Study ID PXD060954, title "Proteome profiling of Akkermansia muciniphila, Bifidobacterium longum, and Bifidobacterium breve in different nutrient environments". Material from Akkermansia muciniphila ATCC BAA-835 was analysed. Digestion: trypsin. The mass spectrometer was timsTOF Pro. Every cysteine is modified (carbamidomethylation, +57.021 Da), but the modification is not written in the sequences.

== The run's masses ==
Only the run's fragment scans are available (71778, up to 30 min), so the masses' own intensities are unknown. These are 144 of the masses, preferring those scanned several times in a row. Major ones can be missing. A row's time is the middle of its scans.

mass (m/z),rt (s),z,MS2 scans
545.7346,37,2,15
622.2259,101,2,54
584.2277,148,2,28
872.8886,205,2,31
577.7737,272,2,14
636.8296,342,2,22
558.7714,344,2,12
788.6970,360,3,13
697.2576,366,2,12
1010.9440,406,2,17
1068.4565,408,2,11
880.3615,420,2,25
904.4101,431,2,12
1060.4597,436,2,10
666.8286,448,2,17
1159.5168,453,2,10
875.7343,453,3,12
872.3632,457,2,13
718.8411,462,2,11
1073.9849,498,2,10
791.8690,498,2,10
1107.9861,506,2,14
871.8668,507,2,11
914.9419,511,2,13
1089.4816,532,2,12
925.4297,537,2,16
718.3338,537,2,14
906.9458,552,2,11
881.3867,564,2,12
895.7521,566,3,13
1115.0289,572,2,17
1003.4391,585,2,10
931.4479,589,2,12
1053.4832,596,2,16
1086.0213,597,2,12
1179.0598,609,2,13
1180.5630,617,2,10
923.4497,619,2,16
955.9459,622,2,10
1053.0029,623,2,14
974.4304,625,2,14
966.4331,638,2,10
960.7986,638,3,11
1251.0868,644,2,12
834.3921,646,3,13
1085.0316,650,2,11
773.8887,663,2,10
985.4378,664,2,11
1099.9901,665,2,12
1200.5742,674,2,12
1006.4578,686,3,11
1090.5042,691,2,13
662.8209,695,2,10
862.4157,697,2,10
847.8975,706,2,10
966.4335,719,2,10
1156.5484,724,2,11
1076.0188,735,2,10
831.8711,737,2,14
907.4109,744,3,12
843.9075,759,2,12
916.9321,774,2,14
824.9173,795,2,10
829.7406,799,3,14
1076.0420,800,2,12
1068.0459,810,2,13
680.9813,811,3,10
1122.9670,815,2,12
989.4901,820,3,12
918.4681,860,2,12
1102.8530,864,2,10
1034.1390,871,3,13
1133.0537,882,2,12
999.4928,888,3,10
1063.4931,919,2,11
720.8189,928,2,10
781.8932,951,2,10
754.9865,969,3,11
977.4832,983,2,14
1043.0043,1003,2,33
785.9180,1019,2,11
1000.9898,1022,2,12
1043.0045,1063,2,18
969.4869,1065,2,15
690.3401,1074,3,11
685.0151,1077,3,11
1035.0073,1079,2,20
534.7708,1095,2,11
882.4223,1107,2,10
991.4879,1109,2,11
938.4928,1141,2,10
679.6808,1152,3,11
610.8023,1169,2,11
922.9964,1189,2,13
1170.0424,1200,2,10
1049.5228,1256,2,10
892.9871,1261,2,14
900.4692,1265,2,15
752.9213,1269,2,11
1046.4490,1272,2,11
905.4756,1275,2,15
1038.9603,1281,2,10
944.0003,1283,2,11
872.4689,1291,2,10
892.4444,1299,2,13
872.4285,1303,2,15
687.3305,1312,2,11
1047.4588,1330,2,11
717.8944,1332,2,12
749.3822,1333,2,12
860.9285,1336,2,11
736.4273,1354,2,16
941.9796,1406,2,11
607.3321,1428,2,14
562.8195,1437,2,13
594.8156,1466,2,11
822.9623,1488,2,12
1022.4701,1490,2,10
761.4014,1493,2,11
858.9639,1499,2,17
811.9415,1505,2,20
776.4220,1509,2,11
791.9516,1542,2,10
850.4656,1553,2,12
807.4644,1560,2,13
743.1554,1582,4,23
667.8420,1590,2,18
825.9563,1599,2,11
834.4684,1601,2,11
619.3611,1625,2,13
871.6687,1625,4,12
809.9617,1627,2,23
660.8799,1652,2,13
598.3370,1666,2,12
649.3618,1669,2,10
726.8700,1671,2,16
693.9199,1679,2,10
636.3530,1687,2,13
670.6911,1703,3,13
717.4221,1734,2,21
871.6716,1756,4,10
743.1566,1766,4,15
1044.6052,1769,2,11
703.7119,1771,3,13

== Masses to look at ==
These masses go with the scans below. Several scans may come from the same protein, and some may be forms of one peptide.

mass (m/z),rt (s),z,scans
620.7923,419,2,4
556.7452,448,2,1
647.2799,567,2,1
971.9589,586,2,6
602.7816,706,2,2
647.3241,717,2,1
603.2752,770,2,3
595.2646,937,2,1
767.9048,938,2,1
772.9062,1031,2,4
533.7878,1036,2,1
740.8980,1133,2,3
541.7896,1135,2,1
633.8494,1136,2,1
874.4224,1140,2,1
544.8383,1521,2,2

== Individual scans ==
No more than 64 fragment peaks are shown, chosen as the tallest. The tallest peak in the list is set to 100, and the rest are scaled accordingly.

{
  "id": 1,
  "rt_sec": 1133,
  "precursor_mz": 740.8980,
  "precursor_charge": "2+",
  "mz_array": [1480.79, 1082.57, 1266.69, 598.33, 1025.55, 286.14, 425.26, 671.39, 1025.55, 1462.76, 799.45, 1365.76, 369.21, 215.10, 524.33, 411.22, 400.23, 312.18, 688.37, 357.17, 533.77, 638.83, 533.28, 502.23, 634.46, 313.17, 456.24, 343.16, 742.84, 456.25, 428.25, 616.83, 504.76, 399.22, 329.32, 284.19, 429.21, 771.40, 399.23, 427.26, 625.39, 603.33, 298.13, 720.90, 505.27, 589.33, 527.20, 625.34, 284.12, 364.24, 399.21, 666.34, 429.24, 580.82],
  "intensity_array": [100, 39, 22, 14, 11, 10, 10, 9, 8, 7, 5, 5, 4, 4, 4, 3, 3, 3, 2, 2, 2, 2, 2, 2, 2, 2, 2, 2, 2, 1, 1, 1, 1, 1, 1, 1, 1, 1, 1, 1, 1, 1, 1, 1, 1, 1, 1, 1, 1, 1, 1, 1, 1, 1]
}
Top hit: DVALGPEQFVLHR
Reliability: 99%
Close rivals: nothing close
Source protein: Cell division protein FtsA (ftsA, B2ULV3)
Matched peaks: 1480.79 [precursor], 1082.57 [y9], 1266.69 [y11], 598.33 [y10²⁺], 286.14 [b3], 425.26 [y3], 671.39 [y5], 1025.55 [y8], 799.45 [y6], 1365.76 [y12], 215.10 [b2], 524.33 [y4], 400.23 [y6²⁺], 312.18 [y2], 533.28 [y9-NH3²⁺], 502.23 [internal PEQF], 456.24 [b5], 428.25 [a5], 504.76 [y8-NH3²⁺], 399.22 [b4], 284.19 [internal VAL], 589.33 [y10-H2O²⁺], 625.34 [y11-NH3²⁺], 284.12 [internal GPE]

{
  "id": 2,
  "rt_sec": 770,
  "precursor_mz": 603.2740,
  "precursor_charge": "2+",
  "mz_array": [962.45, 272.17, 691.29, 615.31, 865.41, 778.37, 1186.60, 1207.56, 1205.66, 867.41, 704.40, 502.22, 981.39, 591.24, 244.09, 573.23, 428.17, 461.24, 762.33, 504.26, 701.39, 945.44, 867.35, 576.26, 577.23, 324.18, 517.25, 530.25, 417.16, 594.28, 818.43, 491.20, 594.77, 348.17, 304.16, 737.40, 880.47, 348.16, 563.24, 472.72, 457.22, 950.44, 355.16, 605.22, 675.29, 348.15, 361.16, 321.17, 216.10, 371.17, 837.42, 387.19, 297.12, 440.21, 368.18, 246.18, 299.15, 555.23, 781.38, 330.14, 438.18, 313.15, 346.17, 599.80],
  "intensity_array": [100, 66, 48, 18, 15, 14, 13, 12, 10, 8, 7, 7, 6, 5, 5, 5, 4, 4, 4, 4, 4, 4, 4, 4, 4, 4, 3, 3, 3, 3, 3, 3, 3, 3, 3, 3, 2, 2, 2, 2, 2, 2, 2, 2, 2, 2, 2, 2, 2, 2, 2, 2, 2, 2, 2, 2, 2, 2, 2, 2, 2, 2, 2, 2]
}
Top hit: N(+0.98)GAPSYLDDPR
Reliability: 98%
Close rivals: nothing close
Source protein: Cell division protein FtsA (ftsA, B2ULV3)
Matched peaks: 962.45 [y8], 272.17 [y2], 691.29 [internal PSYLDD], 615.31 [y5], 865.41 [y7], 778.37 [y6], 502.22 [y4], 591.24 [b6], 244.09 [b3], 573.23 [b6-H2O], 428.17 [b5], 461.24 [internal PSYL], 945.44 [y8-NH3], 517.25 [y9²⁺], 594.28 [precursor-H2O²⁺], 594.77 [precursor-NH3²⁺], 472.72 [y8-H2O²⁺], 216.10 [a3], 387.19 [y3], 299.15 [y5-H2O²⁺]

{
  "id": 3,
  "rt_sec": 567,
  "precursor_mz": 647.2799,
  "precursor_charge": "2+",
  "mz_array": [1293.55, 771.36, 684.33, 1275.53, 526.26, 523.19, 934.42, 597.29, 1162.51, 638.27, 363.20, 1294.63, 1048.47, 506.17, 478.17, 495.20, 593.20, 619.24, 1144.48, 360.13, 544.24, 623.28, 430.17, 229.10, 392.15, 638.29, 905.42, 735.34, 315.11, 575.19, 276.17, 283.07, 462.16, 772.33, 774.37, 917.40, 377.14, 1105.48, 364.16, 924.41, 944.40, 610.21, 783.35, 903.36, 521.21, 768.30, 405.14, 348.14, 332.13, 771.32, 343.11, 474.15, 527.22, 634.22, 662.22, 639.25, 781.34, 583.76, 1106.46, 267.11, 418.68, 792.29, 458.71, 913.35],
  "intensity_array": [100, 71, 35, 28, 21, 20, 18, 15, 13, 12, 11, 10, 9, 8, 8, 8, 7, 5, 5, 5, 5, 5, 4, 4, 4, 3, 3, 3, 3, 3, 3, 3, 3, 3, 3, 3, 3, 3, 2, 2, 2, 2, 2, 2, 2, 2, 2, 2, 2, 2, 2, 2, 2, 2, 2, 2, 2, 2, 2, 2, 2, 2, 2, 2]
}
Top hit: MGGNYSSAYSTR
Reliability: 99%
Close rivals: nothing close
Source protein: Outer membrane protein beta-barrel domain-containing protein (Amuc_1664, B2UM38)
Matched peaks: 1293.55 [precursor], 771.36 [y7], 684.33 [y6], 526.26 [y4], 523.19 [b5], 934.42 [y8], 597.29 [y5], 1162.51 [y11], 638.27 [precursor-H2O²⁺], 363.20 [y3], 1048.47 [y9], 506.17 [b5-NH3], 495.20 [a5], 593.20 [b6-NH3], 1144.48 [y11-H2O], 360.13 [b4], 544.24 [y10-H2O²⁺], 392.15 [internal GGNY], 276.17 [y2], 917.40 [y8-NH3], 1105.48 [y10], 768.30 [b8], 332.13 [a4], 343.11 [b4-NH3], 458.71 [y8-H2O²⁺], 913.35 [b9-H2O]

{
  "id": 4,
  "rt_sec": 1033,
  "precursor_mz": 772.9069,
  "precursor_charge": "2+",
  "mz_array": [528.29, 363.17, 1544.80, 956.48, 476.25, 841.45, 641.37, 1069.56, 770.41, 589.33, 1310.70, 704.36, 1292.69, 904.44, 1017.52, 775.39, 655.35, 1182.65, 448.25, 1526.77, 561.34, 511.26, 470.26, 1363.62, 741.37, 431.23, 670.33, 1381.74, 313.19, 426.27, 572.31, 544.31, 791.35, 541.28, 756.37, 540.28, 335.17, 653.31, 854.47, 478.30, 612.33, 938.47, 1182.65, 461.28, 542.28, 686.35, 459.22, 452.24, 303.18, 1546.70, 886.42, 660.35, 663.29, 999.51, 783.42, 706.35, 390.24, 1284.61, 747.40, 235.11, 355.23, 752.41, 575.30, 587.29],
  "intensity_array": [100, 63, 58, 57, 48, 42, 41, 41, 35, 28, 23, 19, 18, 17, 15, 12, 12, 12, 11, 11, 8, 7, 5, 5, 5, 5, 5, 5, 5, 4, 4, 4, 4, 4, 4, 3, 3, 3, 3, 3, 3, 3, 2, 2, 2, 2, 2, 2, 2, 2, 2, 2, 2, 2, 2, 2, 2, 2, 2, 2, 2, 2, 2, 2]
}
Top hit: YAQILDAELPQQR
Reliability: 99%
Close rivals: nothing close
Source protein: Cell division protein FtsA (ftsA, B2ULV3)
Matched peaks: 528.29 [y4], 363.17 [b3], 1544.80 [precursor], 956.48 [y8], 476.25 [b4], 841.45 [y7], 641.37 [y5], 1069.56 [y9], 770.41 [y6], 589.33 [b5], 1310.70 [y11], 704.36 [b6], 1292.69 [y11-H2O], 904.44 [b8], 1017.52 [b9], 775.39 [b7], 1182.65 [y10], 448.25 [a4], 561.34 [a5], 511.26 [y4-NH3], 470.26 [internal QILD], 1381.74 [y12], 313.19 [internal AQI], 426.27 [internal AQIL], 572.31 [b5-NH3], 335.17 [a3], 938.47 [y8-H2O], 686.35 [b6-H2O], 459.22 [b4-NH3], 303.18 [y2], 886.42 [b8-H2O], 999.51 [b9-H2O], 747.40 [a7], 235.11 [b2], 355.23 [internal QIL], 752.41 [y6-H2O]

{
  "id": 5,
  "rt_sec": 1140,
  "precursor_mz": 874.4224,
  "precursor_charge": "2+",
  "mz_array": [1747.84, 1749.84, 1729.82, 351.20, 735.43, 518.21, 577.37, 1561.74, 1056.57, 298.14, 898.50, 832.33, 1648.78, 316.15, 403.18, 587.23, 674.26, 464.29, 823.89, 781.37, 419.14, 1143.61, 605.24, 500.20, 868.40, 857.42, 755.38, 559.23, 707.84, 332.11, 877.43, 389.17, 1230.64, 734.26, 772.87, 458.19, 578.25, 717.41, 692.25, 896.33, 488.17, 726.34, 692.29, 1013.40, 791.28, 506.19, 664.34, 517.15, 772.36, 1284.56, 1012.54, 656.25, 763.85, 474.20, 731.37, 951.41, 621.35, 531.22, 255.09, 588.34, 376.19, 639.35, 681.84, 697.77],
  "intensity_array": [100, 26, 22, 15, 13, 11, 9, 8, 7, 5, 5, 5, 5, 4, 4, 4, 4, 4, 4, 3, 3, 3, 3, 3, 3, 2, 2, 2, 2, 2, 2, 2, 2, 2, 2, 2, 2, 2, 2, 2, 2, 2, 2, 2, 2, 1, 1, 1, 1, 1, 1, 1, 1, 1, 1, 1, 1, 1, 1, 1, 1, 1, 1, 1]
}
Top hit: VSESDSSGTYSALIGFK
Reliability: 99%
Close rivals: nothing close
Source protein: Outer membrane protein beta-barrel domain-containing protein (Amuc_1664, B2UM38)
Matched peaks: 1747.84 [precursor], 351.20 [y3], 735.43 [y7], 518.21 [b5], 577.37 [y5], 1561.74 [y15], 1056.57 [y10], 298.14 [b3-H2O], 898.50 [y8], 832.33 [b9-H2O], 1648.78 [y16], 316.15 [b3], 403.18 [b4], 587.23 [b6-H2O], 674.26 [b7-H2O], 464.29 [y4], 781.37 [y15²⁺], 419.14 [internal SESD], 1143.61 [y11], 605.24 [b6], 500.20 [b5-H2O], 707.84 [y14-H2O²⁺], 332.11 [internal ESD], 1230.64 [y12], 772.87 [y15-NH3²⁺], 692.29 [b7], 1013.40 [b10], 664.34 [y13-H2O²⁺], 772.36 [y15-H2O²⁺], 1284.56 [b13]

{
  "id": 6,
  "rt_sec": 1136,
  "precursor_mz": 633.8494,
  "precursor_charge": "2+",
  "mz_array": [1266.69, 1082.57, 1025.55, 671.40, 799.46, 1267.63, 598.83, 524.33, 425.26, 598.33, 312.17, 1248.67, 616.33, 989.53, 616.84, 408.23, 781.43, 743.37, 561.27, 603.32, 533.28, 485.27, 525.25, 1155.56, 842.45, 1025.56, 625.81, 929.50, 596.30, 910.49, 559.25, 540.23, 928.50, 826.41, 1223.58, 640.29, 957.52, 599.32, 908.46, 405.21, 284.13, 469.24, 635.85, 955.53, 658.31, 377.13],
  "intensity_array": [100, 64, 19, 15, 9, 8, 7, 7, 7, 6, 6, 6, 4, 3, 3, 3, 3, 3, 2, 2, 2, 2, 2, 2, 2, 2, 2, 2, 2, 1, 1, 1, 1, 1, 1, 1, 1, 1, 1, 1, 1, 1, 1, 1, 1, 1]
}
Compared with scan 1, this peptide measures about 214.10 Da lighter. The peaks in common include that scan's y2, y3, y4, y5, y6, y8, y9 and y10²⁺.
Top hit: ALGPEQFVLHR
Reliability: 99%
Close rivals: nothing close
Source protein: Cell division protein FtsA (ftsA, B2ULV3)
Matched peaks: 1266.69 [precursor], 1082.57 [y9], 1025.55 [y8], 671.40 [y5], 799.46 [y6], 598.83 [y10²⁺ M+1], 524.33 [y4], 425.26 [y3], 598.33 [y10²⁺], 312.17 [y2], 408.23 [y3-NH3], 743.37 [b7], 533.28 [y9-NH3²⁺], 842.45 [b8], 929.50 [y7 M+1], 596.30 [b6], 910.49 [y7-H2O], 928.50 [y7], 955.53 [b9]

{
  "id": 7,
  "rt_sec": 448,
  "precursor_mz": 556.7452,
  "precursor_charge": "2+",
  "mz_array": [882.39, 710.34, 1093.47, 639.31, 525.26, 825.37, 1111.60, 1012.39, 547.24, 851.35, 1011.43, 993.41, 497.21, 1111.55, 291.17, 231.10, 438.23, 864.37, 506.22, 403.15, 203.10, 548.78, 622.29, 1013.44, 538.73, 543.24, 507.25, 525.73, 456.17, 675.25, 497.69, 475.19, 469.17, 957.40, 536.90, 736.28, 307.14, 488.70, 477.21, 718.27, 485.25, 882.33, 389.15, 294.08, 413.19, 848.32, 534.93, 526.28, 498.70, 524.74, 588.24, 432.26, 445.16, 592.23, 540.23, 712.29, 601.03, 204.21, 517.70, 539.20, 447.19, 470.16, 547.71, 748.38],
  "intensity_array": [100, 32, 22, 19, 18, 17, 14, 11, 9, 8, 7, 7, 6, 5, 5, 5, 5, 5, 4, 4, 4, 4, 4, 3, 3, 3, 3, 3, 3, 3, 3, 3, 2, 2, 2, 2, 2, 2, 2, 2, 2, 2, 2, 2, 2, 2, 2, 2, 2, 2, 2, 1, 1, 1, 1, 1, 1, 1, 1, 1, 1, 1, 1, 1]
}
Top hit: TEGDANSFSGK
Reliability: 99%
Close rivals: nothing close
Source protein: Cell division protein FtsA (ftsA, B2ULV3)
Matched peaks: 882.39 [y9], 710.34 [y7], 639.31 [y6], 525.26 [y5], 825.37 [y8], 1011.43 [y10], 993.41 [y10-H2O], 497.21 [y10-H2O²⁺], 291.17 [y3], 231.10 [b2], 438.23 [y4], 864.37 [y9-H2O], 506.22 [y10²⁺], 403.15 [b4], 203.10 [a2], 507.25 [y5-H2O], 456.17 [b5-H2O], 675.25 [b7], 413.19 [y8²⁺]

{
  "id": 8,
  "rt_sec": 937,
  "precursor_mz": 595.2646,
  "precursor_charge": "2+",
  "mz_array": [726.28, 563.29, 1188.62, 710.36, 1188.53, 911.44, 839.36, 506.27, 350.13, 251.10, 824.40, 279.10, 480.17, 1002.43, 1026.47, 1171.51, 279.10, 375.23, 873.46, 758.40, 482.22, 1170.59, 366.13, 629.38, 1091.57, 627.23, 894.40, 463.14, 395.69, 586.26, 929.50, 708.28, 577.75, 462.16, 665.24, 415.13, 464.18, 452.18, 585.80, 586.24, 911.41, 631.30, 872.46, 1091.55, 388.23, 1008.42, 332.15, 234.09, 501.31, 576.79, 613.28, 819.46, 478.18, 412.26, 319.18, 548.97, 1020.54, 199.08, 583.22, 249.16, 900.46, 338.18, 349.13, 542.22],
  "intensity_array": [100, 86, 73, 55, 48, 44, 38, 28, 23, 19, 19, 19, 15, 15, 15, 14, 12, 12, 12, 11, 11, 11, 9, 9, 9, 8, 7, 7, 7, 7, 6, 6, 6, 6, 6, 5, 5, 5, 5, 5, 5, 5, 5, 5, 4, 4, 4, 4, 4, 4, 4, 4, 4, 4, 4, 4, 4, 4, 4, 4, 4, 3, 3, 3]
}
Top hit: YDSNFGMSIR
Reliability: 99%
Close rivals: nothing close
Source protein: Outer membrane protein beta-barrel domain-containing protein (Amuc_1664, B2UM38)
Matched peaks: 563.29 [y5], 710.36 [y6], 911.44 [y8], 506.27 [y4], 251.10 [a2], 824.40 [y7], 279.10 [b2], 480.17 [b4], 1026.47 [y9], 375.23 [y3], 366.13 [b3], 894.40 [y8-NH3], 463.14 [b4-NH3], 586.26 [precursor-H2O²⁺], 462.16 [b4-H2O], 464.18 [internal DSNF]
Further peaks fit a co-eluting peptide: ADYIEDFCR [z=2] - 350.13 [b3], 482.22 [y3], 726.28 [y5], 839.36 [y6], 1002.43 [y7]

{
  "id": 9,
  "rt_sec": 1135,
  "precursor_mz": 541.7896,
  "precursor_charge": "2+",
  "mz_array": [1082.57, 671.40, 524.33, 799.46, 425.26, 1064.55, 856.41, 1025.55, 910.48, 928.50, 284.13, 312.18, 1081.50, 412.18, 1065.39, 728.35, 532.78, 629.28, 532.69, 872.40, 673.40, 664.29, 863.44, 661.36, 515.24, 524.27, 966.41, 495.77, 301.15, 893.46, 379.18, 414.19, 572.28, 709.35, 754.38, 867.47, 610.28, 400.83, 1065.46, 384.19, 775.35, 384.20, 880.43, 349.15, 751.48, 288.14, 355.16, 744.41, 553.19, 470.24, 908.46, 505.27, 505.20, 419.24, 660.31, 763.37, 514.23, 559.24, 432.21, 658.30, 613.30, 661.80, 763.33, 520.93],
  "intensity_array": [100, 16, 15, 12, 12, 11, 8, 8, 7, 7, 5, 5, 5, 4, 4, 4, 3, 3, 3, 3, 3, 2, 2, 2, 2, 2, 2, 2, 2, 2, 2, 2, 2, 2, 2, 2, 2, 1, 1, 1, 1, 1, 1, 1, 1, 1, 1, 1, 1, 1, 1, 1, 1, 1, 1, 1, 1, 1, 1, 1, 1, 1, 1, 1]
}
Relative to scan 6, the neutral mass is about 184.12 Da lighter. The peaks in common include that scan's y2, y3, y4, y5, y6, y7 and y8. Moved by the same mass: scan 6's b6 to 412.18 (b4 here), b7 to 559.24 (b5 here).
Top hit: GPEQFVLHR
Reliability: 99%
Close rivals: nothing close
Source protein: Cell division protein FtsA (ftsA, B2ULV3)
Matched peaks: 1082.57 [precursor], 671.40 [y5], 524.33 [y4], 799.46 [y6], 425.26 [y3], 1025.55 [y8], 910.48 [y7-H2O], 928.50 [y7], 284.13 [b3], 312.18 [y2], 412.18 [b4], 532.78 [precursor-H2O²⁺], 754.38 [b7-NH3], 384.19 [a4], 355.16 [internal PEQ], 908.46 [b8], 559.24 [b5]

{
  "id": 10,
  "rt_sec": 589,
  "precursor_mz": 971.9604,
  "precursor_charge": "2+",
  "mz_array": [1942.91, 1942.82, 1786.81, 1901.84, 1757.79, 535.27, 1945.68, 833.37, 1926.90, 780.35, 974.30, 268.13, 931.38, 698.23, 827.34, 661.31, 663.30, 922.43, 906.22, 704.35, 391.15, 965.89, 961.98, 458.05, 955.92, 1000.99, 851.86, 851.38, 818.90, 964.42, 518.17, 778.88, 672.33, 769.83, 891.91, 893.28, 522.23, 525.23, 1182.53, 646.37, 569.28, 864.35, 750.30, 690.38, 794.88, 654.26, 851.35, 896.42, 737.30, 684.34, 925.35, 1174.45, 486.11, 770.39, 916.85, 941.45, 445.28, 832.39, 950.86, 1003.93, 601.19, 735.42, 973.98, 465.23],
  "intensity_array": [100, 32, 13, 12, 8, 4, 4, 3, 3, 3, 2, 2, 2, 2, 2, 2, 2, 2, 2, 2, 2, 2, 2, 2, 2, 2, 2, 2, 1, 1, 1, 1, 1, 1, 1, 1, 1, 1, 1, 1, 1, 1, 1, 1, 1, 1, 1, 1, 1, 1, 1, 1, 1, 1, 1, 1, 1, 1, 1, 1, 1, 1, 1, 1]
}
Top hit: no confident match

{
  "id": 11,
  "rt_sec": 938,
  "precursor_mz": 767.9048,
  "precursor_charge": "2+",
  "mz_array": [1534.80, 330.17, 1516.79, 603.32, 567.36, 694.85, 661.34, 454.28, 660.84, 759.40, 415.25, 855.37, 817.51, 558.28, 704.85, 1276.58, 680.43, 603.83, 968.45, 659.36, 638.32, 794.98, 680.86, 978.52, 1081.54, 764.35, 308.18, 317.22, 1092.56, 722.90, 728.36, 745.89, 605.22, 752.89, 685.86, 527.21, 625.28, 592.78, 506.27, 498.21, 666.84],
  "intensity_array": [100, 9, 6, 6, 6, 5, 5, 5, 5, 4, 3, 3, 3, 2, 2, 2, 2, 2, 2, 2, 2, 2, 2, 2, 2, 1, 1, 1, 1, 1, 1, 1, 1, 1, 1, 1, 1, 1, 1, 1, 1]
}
Top hit: TLDIDCHIIHGIK
Reliability: 99%
Close rivals: nothing close
Source protein: Cell division protein FtsA (ftsA, B2ULV3)
Matched peaks: 1534.80 [precursor], 330.17 [b3], 603.32 [y10²⁺], 567.36 [y5], 694.85 [b12²⁺], 661.34 [y11²⁺ M+1], 454.28 [y4], 660.84 [y11²⁺], 759.40 [precursor-NH3²⁺], 855.37 [b7], 817.51 [y7], 558.28 [b5], 680.43 [y6], 968.45 [b8], 638.32 [b11²⁺], 1081.54 [b9], 317.22 [y3], 1092.56 [y9], 685.86 [b12-H2O²⁺]

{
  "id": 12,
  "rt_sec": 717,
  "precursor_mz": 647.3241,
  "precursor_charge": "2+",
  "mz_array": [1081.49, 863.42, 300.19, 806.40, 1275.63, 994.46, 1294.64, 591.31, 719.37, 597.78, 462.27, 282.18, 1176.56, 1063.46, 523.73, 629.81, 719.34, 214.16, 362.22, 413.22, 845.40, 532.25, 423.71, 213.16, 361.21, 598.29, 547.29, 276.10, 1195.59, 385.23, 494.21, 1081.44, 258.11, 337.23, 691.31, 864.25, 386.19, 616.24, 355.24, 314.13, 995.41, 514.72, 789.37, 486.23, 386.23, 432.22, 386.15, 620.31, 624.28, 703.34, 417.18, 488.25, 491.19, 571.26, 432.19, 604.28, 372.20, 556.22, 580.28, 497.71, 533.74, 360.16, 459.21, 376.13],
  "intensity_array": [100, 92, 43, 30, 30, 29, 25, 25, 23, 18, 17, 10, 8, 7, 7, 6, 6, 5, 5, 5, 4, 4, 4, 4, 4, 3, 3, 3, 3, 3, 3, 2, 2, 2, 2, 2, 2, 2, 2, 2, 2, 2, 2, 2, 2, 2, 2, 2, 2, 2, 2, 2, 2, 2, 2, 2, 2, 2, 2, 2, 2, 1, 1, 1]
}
Top hit: no reliable match

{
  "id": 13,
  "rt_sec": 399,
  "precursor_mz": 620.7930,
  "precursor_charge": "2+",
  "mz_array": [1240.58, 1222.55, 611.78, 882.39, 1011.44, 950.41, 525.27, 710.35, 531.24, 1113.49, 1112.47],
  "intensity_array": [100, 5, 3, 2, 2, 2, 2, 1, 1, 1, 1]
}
Relative to scan 7, this peptide measures about 128.10 Da heavier. Shared peaks include scan 7's y5, y7, y9 and y10. Shifted by that mass: scan 7's b4 to 531.24 (b5 here).
Top hit: KTEGDANSFSGK
Reliability: 90%
Close rivals: nothing close
Source protein: Cell division protein FtsA (ftsA, B2ULV3)
Matched peaks: 1240.58 [precursor], 611.78 [precursor-H2O²⁺], 882.39 [y9], 1011.44 [y10], 950.41 [b9], 525.27 [y5], 710.35 [y7], 531.24 [b5], 1112.47 [y11]

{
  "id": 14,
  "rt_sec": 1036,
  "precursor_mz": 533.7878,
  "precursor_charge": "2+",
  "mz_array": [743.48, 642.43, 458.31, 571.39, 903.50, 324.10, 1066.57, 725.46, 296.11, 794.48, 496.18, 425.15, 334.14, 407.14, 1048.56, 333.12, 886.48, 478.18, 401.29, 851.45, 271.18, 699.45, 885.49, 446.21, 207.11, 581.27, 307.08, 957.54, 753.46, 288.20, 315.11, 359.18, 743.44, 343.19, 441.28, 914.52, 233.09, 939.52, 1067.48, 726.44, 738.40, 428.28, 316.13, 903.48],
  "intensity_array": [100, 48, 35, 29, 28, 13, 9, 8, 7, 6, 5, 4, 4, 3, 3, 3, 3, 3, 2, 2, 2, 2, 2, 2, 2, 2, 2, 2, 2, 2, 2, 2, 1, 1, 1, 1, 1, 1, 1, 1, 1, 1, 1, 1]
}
Top hit: YCTAIGLIR
Reliability: 99%
Close rivals: nothing close
Source protein: Cell division protein FtsA (ftsA, B2ULV3)
Matched peaks: 743.48 [y7], 642.43 [y6], 458.31 [y4], 571.39 [y5], 903.50 [y8], 324.10 [b2], 1066.57 [precursor], 725.46 [y7-H2O], 296.11 [a2], 496.18 [b4], 425.15 [b3], 407.14 [b3-H2O], 333.12 [internal CTA], 886.48 [y8-NH3], 478.18 [b4-H2O], 401.29 [y3], 271.18 [y2-NH3], 885.49 [y8-H2O], 446.21 [internal CTAI], 288.20 [y2], 315.11 [internal CTA-H2O], 343.19 [internal TAIG], 441.28 [y4-NH3], 726.44 [y7-NH3]

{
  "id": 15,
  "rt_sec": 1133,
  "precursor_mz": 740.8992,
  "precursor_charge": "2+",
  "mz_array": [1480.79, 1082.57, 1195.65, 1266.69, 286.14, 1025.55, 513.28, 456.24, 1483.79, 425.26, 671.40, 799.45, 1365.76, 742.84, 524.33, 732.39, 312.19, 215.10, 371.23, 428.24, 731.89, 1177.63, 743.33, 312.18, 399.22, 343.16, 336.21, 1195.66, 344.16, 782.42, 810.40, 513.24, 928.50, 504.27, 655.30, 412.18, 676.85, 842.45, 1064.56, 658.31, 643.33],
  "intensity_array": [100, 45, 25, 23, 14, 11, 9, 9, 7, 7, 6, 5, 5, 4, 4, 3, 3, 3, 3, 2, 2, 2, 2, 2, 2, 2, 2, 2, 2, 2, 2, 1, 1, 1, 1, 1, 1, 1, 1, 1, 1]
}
The same precursor as scan 1 and at about the same time. The peaks in common include that scan's y3, y4, y5, y6, y8, y9, y11 and y12.
Top hit: DVALGPEQFVLHR
Reliability: 99%
Close rivals: nothing close
Source protein: Cell division protein FtsA (ftsA, B2ULV3)
Matched peaks: 1480.79 [precursor], 1082.57 [y9], 1266.69 [y11], 286.14 [b3], 1025.55 [y8], 513.28 [y8²⁺], 456.24 [b5], 425.26 [y3], 671.40 [y5], 799.45 [y6], 1365.76 [y12], 524.33 [y4], 732.39 [precursor-NH3²⁺], 215.10 [b2], 371.23 [a4], 731.89 [precursor-H2O²⁺], 312.18 [y2], 399.22 [b4], 1195.66 [y10], 782.42 [y6-NH3], 810.40 [b8], 928.50 [y7], 504.27 [y8-H2O²⁺], 412.18 [internal GPEQ], 1064.56 [y9-H2O]

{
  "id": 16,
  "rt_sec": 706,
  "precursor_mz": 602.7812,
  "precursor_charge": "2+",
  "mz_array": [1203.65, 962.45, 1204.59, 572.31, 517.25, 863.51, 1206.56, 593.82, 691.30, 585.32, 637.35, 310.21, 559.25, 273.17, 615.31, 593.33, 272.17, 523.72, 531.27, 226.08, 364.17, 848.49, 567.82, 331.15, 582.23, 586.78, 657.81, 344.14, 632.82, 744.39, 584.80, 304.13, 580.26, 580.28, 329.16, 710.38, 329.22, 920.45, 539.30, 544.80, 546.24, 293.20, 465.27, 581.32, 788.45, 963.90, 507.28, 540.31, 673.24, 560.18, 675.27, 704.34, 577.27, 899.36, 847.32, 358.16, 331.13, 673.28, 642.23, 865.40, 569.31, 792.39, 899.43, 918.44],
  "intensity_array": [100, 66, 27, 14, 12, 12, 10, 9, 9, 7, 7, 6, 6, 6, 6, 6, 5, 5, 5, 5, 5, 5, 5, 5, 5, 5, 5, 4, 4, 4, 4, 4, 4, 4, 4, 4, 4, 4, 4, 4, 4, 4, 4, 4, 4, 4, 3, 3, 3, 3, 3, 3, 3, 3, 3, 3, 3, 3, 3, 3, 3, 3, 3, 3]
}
Compared with scan 2, this peptide measures about 0.99 Da lighter. Shared peaks include that scan's y2, y5, y7, y8 and y9²⁺.
Top hit: NGAPSYLDDPR
Reliability: 99%
Close rivals: nothing close
Source protein: Cell division protein FtsA (ftsA, B2ULV3)
Matched peaks: 962.45 [y8], 517.25 [y9²⁺], 615.31 [y5], 272.17 [y2], 226.08 [b3-NH3], 865.40 [y7]

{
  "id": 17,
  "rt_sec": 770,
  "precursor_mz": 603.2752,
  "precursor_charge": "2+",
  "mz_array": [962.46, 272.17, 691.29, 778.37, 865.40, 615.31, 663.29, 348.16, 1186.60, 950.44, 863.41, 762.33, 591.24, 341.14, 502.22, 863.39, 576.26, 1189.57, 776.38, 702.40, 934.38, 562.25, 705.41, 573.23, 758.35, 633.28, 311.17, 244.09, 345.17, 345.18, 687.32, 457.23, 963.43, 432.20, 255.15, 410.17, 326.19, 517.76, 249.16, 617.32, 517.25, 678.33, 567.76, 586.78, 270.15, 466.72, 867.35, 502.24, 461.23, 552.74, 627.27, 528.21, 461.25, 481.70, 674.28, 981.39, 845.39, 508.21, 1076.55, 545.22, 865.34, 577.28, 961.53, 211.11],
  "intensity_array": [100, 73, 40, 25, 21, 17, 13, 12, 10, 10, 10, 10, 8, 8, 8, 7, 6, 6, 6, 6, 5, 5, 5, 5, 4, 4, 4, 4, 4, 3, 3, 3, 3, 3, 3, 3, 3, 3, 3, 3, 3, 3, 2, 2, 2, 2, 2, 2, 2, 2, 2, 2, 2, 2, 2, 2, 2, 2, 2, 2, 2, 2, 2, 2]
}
The same precursor as scan 2 and at about the same time. The peaks in common include that scan's b6, y2, y4, y5, y6, y7, y8 and y9²⁺.
Top hit: N(+0.98)GAPSYLDDPR
Reliability: 98%
Close rivals: nothing close
Source protein: Cell division protein FtsA (ftsA, B2ULV3)
Matched peaks: 962.46 [y8], 272.17 [y2], 691.29 [internal PSYLDD], 778.37 [y6], 865.40 [y7], 615.31 [y5], 348.16 [internal PSY], 591.24 [b6], 341.14 [b4], 502.22 [y4], 934.38 [b9], 573.23 [b6-H2O], 244.09 [b3], 255.15 [y2-NH3], 410.17 [b5-H2O], 517.25 [y9²⁺]

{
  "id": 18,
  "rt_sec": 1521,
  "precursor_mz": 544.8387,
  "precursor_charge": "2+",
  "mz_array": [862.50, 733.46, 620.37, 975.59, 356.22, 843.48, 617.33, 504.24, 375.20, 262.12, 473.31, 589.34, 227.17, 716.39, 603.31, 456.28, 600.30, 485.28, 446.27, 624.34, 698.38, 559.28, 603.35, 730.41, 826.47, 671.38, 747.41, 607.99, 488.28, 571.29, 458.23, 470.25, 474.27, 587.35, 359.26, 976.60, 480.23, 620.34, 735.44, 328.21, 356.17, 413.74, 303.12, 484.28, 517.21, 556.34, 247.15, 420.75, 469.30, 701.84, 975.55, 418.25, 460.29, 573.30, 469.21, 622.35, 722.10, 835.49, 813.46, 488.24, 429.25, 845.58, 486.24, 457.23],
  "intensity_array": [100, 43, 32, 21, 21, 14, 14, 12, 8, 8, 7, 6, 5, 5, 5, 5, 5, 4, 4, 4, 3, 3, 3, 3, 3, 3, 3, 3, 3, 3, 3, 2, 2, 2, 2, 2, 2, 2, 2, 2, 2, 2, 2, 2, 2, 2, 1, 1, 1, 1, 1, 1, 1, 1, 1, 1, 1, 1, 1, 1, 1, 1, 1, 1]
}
Top hit: LLEIFNLVK
Reliability: 99%
Close rivals: nothing close
Source protein: Cell division protein FtsA (ftsA, B2ULV3)
Matched peaks: 862.50 [y7], 733.46 [y6], 620.37 [y5], 975.59 [y8], 356.22 [b3], 843.48 [b7], 504.24 [internal EIFN], 375.20 [internal IFN], 262.12 [internal FN], 473.31 [y4], 227.17 [b2], 456.28 [y4-NH3], 603.35 [y5-NH3], 730.41 [b6], 826.47 [b7-NH3], 488.28 [internal IFNL], 474.27 [internal FNLV], 359.26 [y3], 469.30 [b4]

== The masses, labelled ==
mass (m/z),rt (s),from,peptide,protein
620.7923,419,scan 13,KTEGDANSFSGK,ftsA
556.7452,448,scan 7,TEGDANSFSGK,ftsA
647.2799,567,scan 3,MGGNYSSAYSTR,Outer membrane protein beta-barrel domain-containing protein (B2UM38)
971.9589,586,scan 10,unknown,-
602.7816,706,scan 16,NGAPSYLDDPR,ftsA
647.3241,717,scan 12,unknown,-
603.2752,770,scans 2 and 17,N(+0.98)GAPSYLDDPR,ftsA
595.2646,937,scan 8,YDSNFGMSIR,Outer membrane protein beta-barrel domain-containing protein (B2UM38)
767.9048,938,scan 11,TLDIDCHIIHGIK,ftsA
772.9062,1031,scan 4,YAQILDAELPQQR,ftsA
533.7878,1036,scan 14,YCTAIGLIR,ftsA
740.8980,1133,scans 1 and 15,DVALGPEQFVLHR,ftsA
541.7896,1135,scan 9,GPEQFVLHR,ftsA
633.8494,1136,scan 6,ALGPEQFVLHR,ftsA
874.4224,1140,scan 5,VSESDSSGTYSALIGFK,Outer membrane protein beta-barrel domain-containing protein (B2UM38)
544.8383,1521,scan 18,LLEIFNLVK,ftsA

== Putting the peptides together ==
- Scans 1, 2, 4, 6, 7, 9, 11, 13, 14, 15, 16, 17 and 18: 10 peptides of Cell division protein FtsA (ftsA, B2ULV3). These scans cover residues 117-129, 152-164, 258-269, 300-308 and 356-388 of its 403 residues.
- Scans 3, 5 and 8: 3 peptides of Outer membrane protein beta-barrel domain-containing protein (Amuc_1664, B2UM38). These scans cover residues 32-53 and 155-171 of its 207 residues.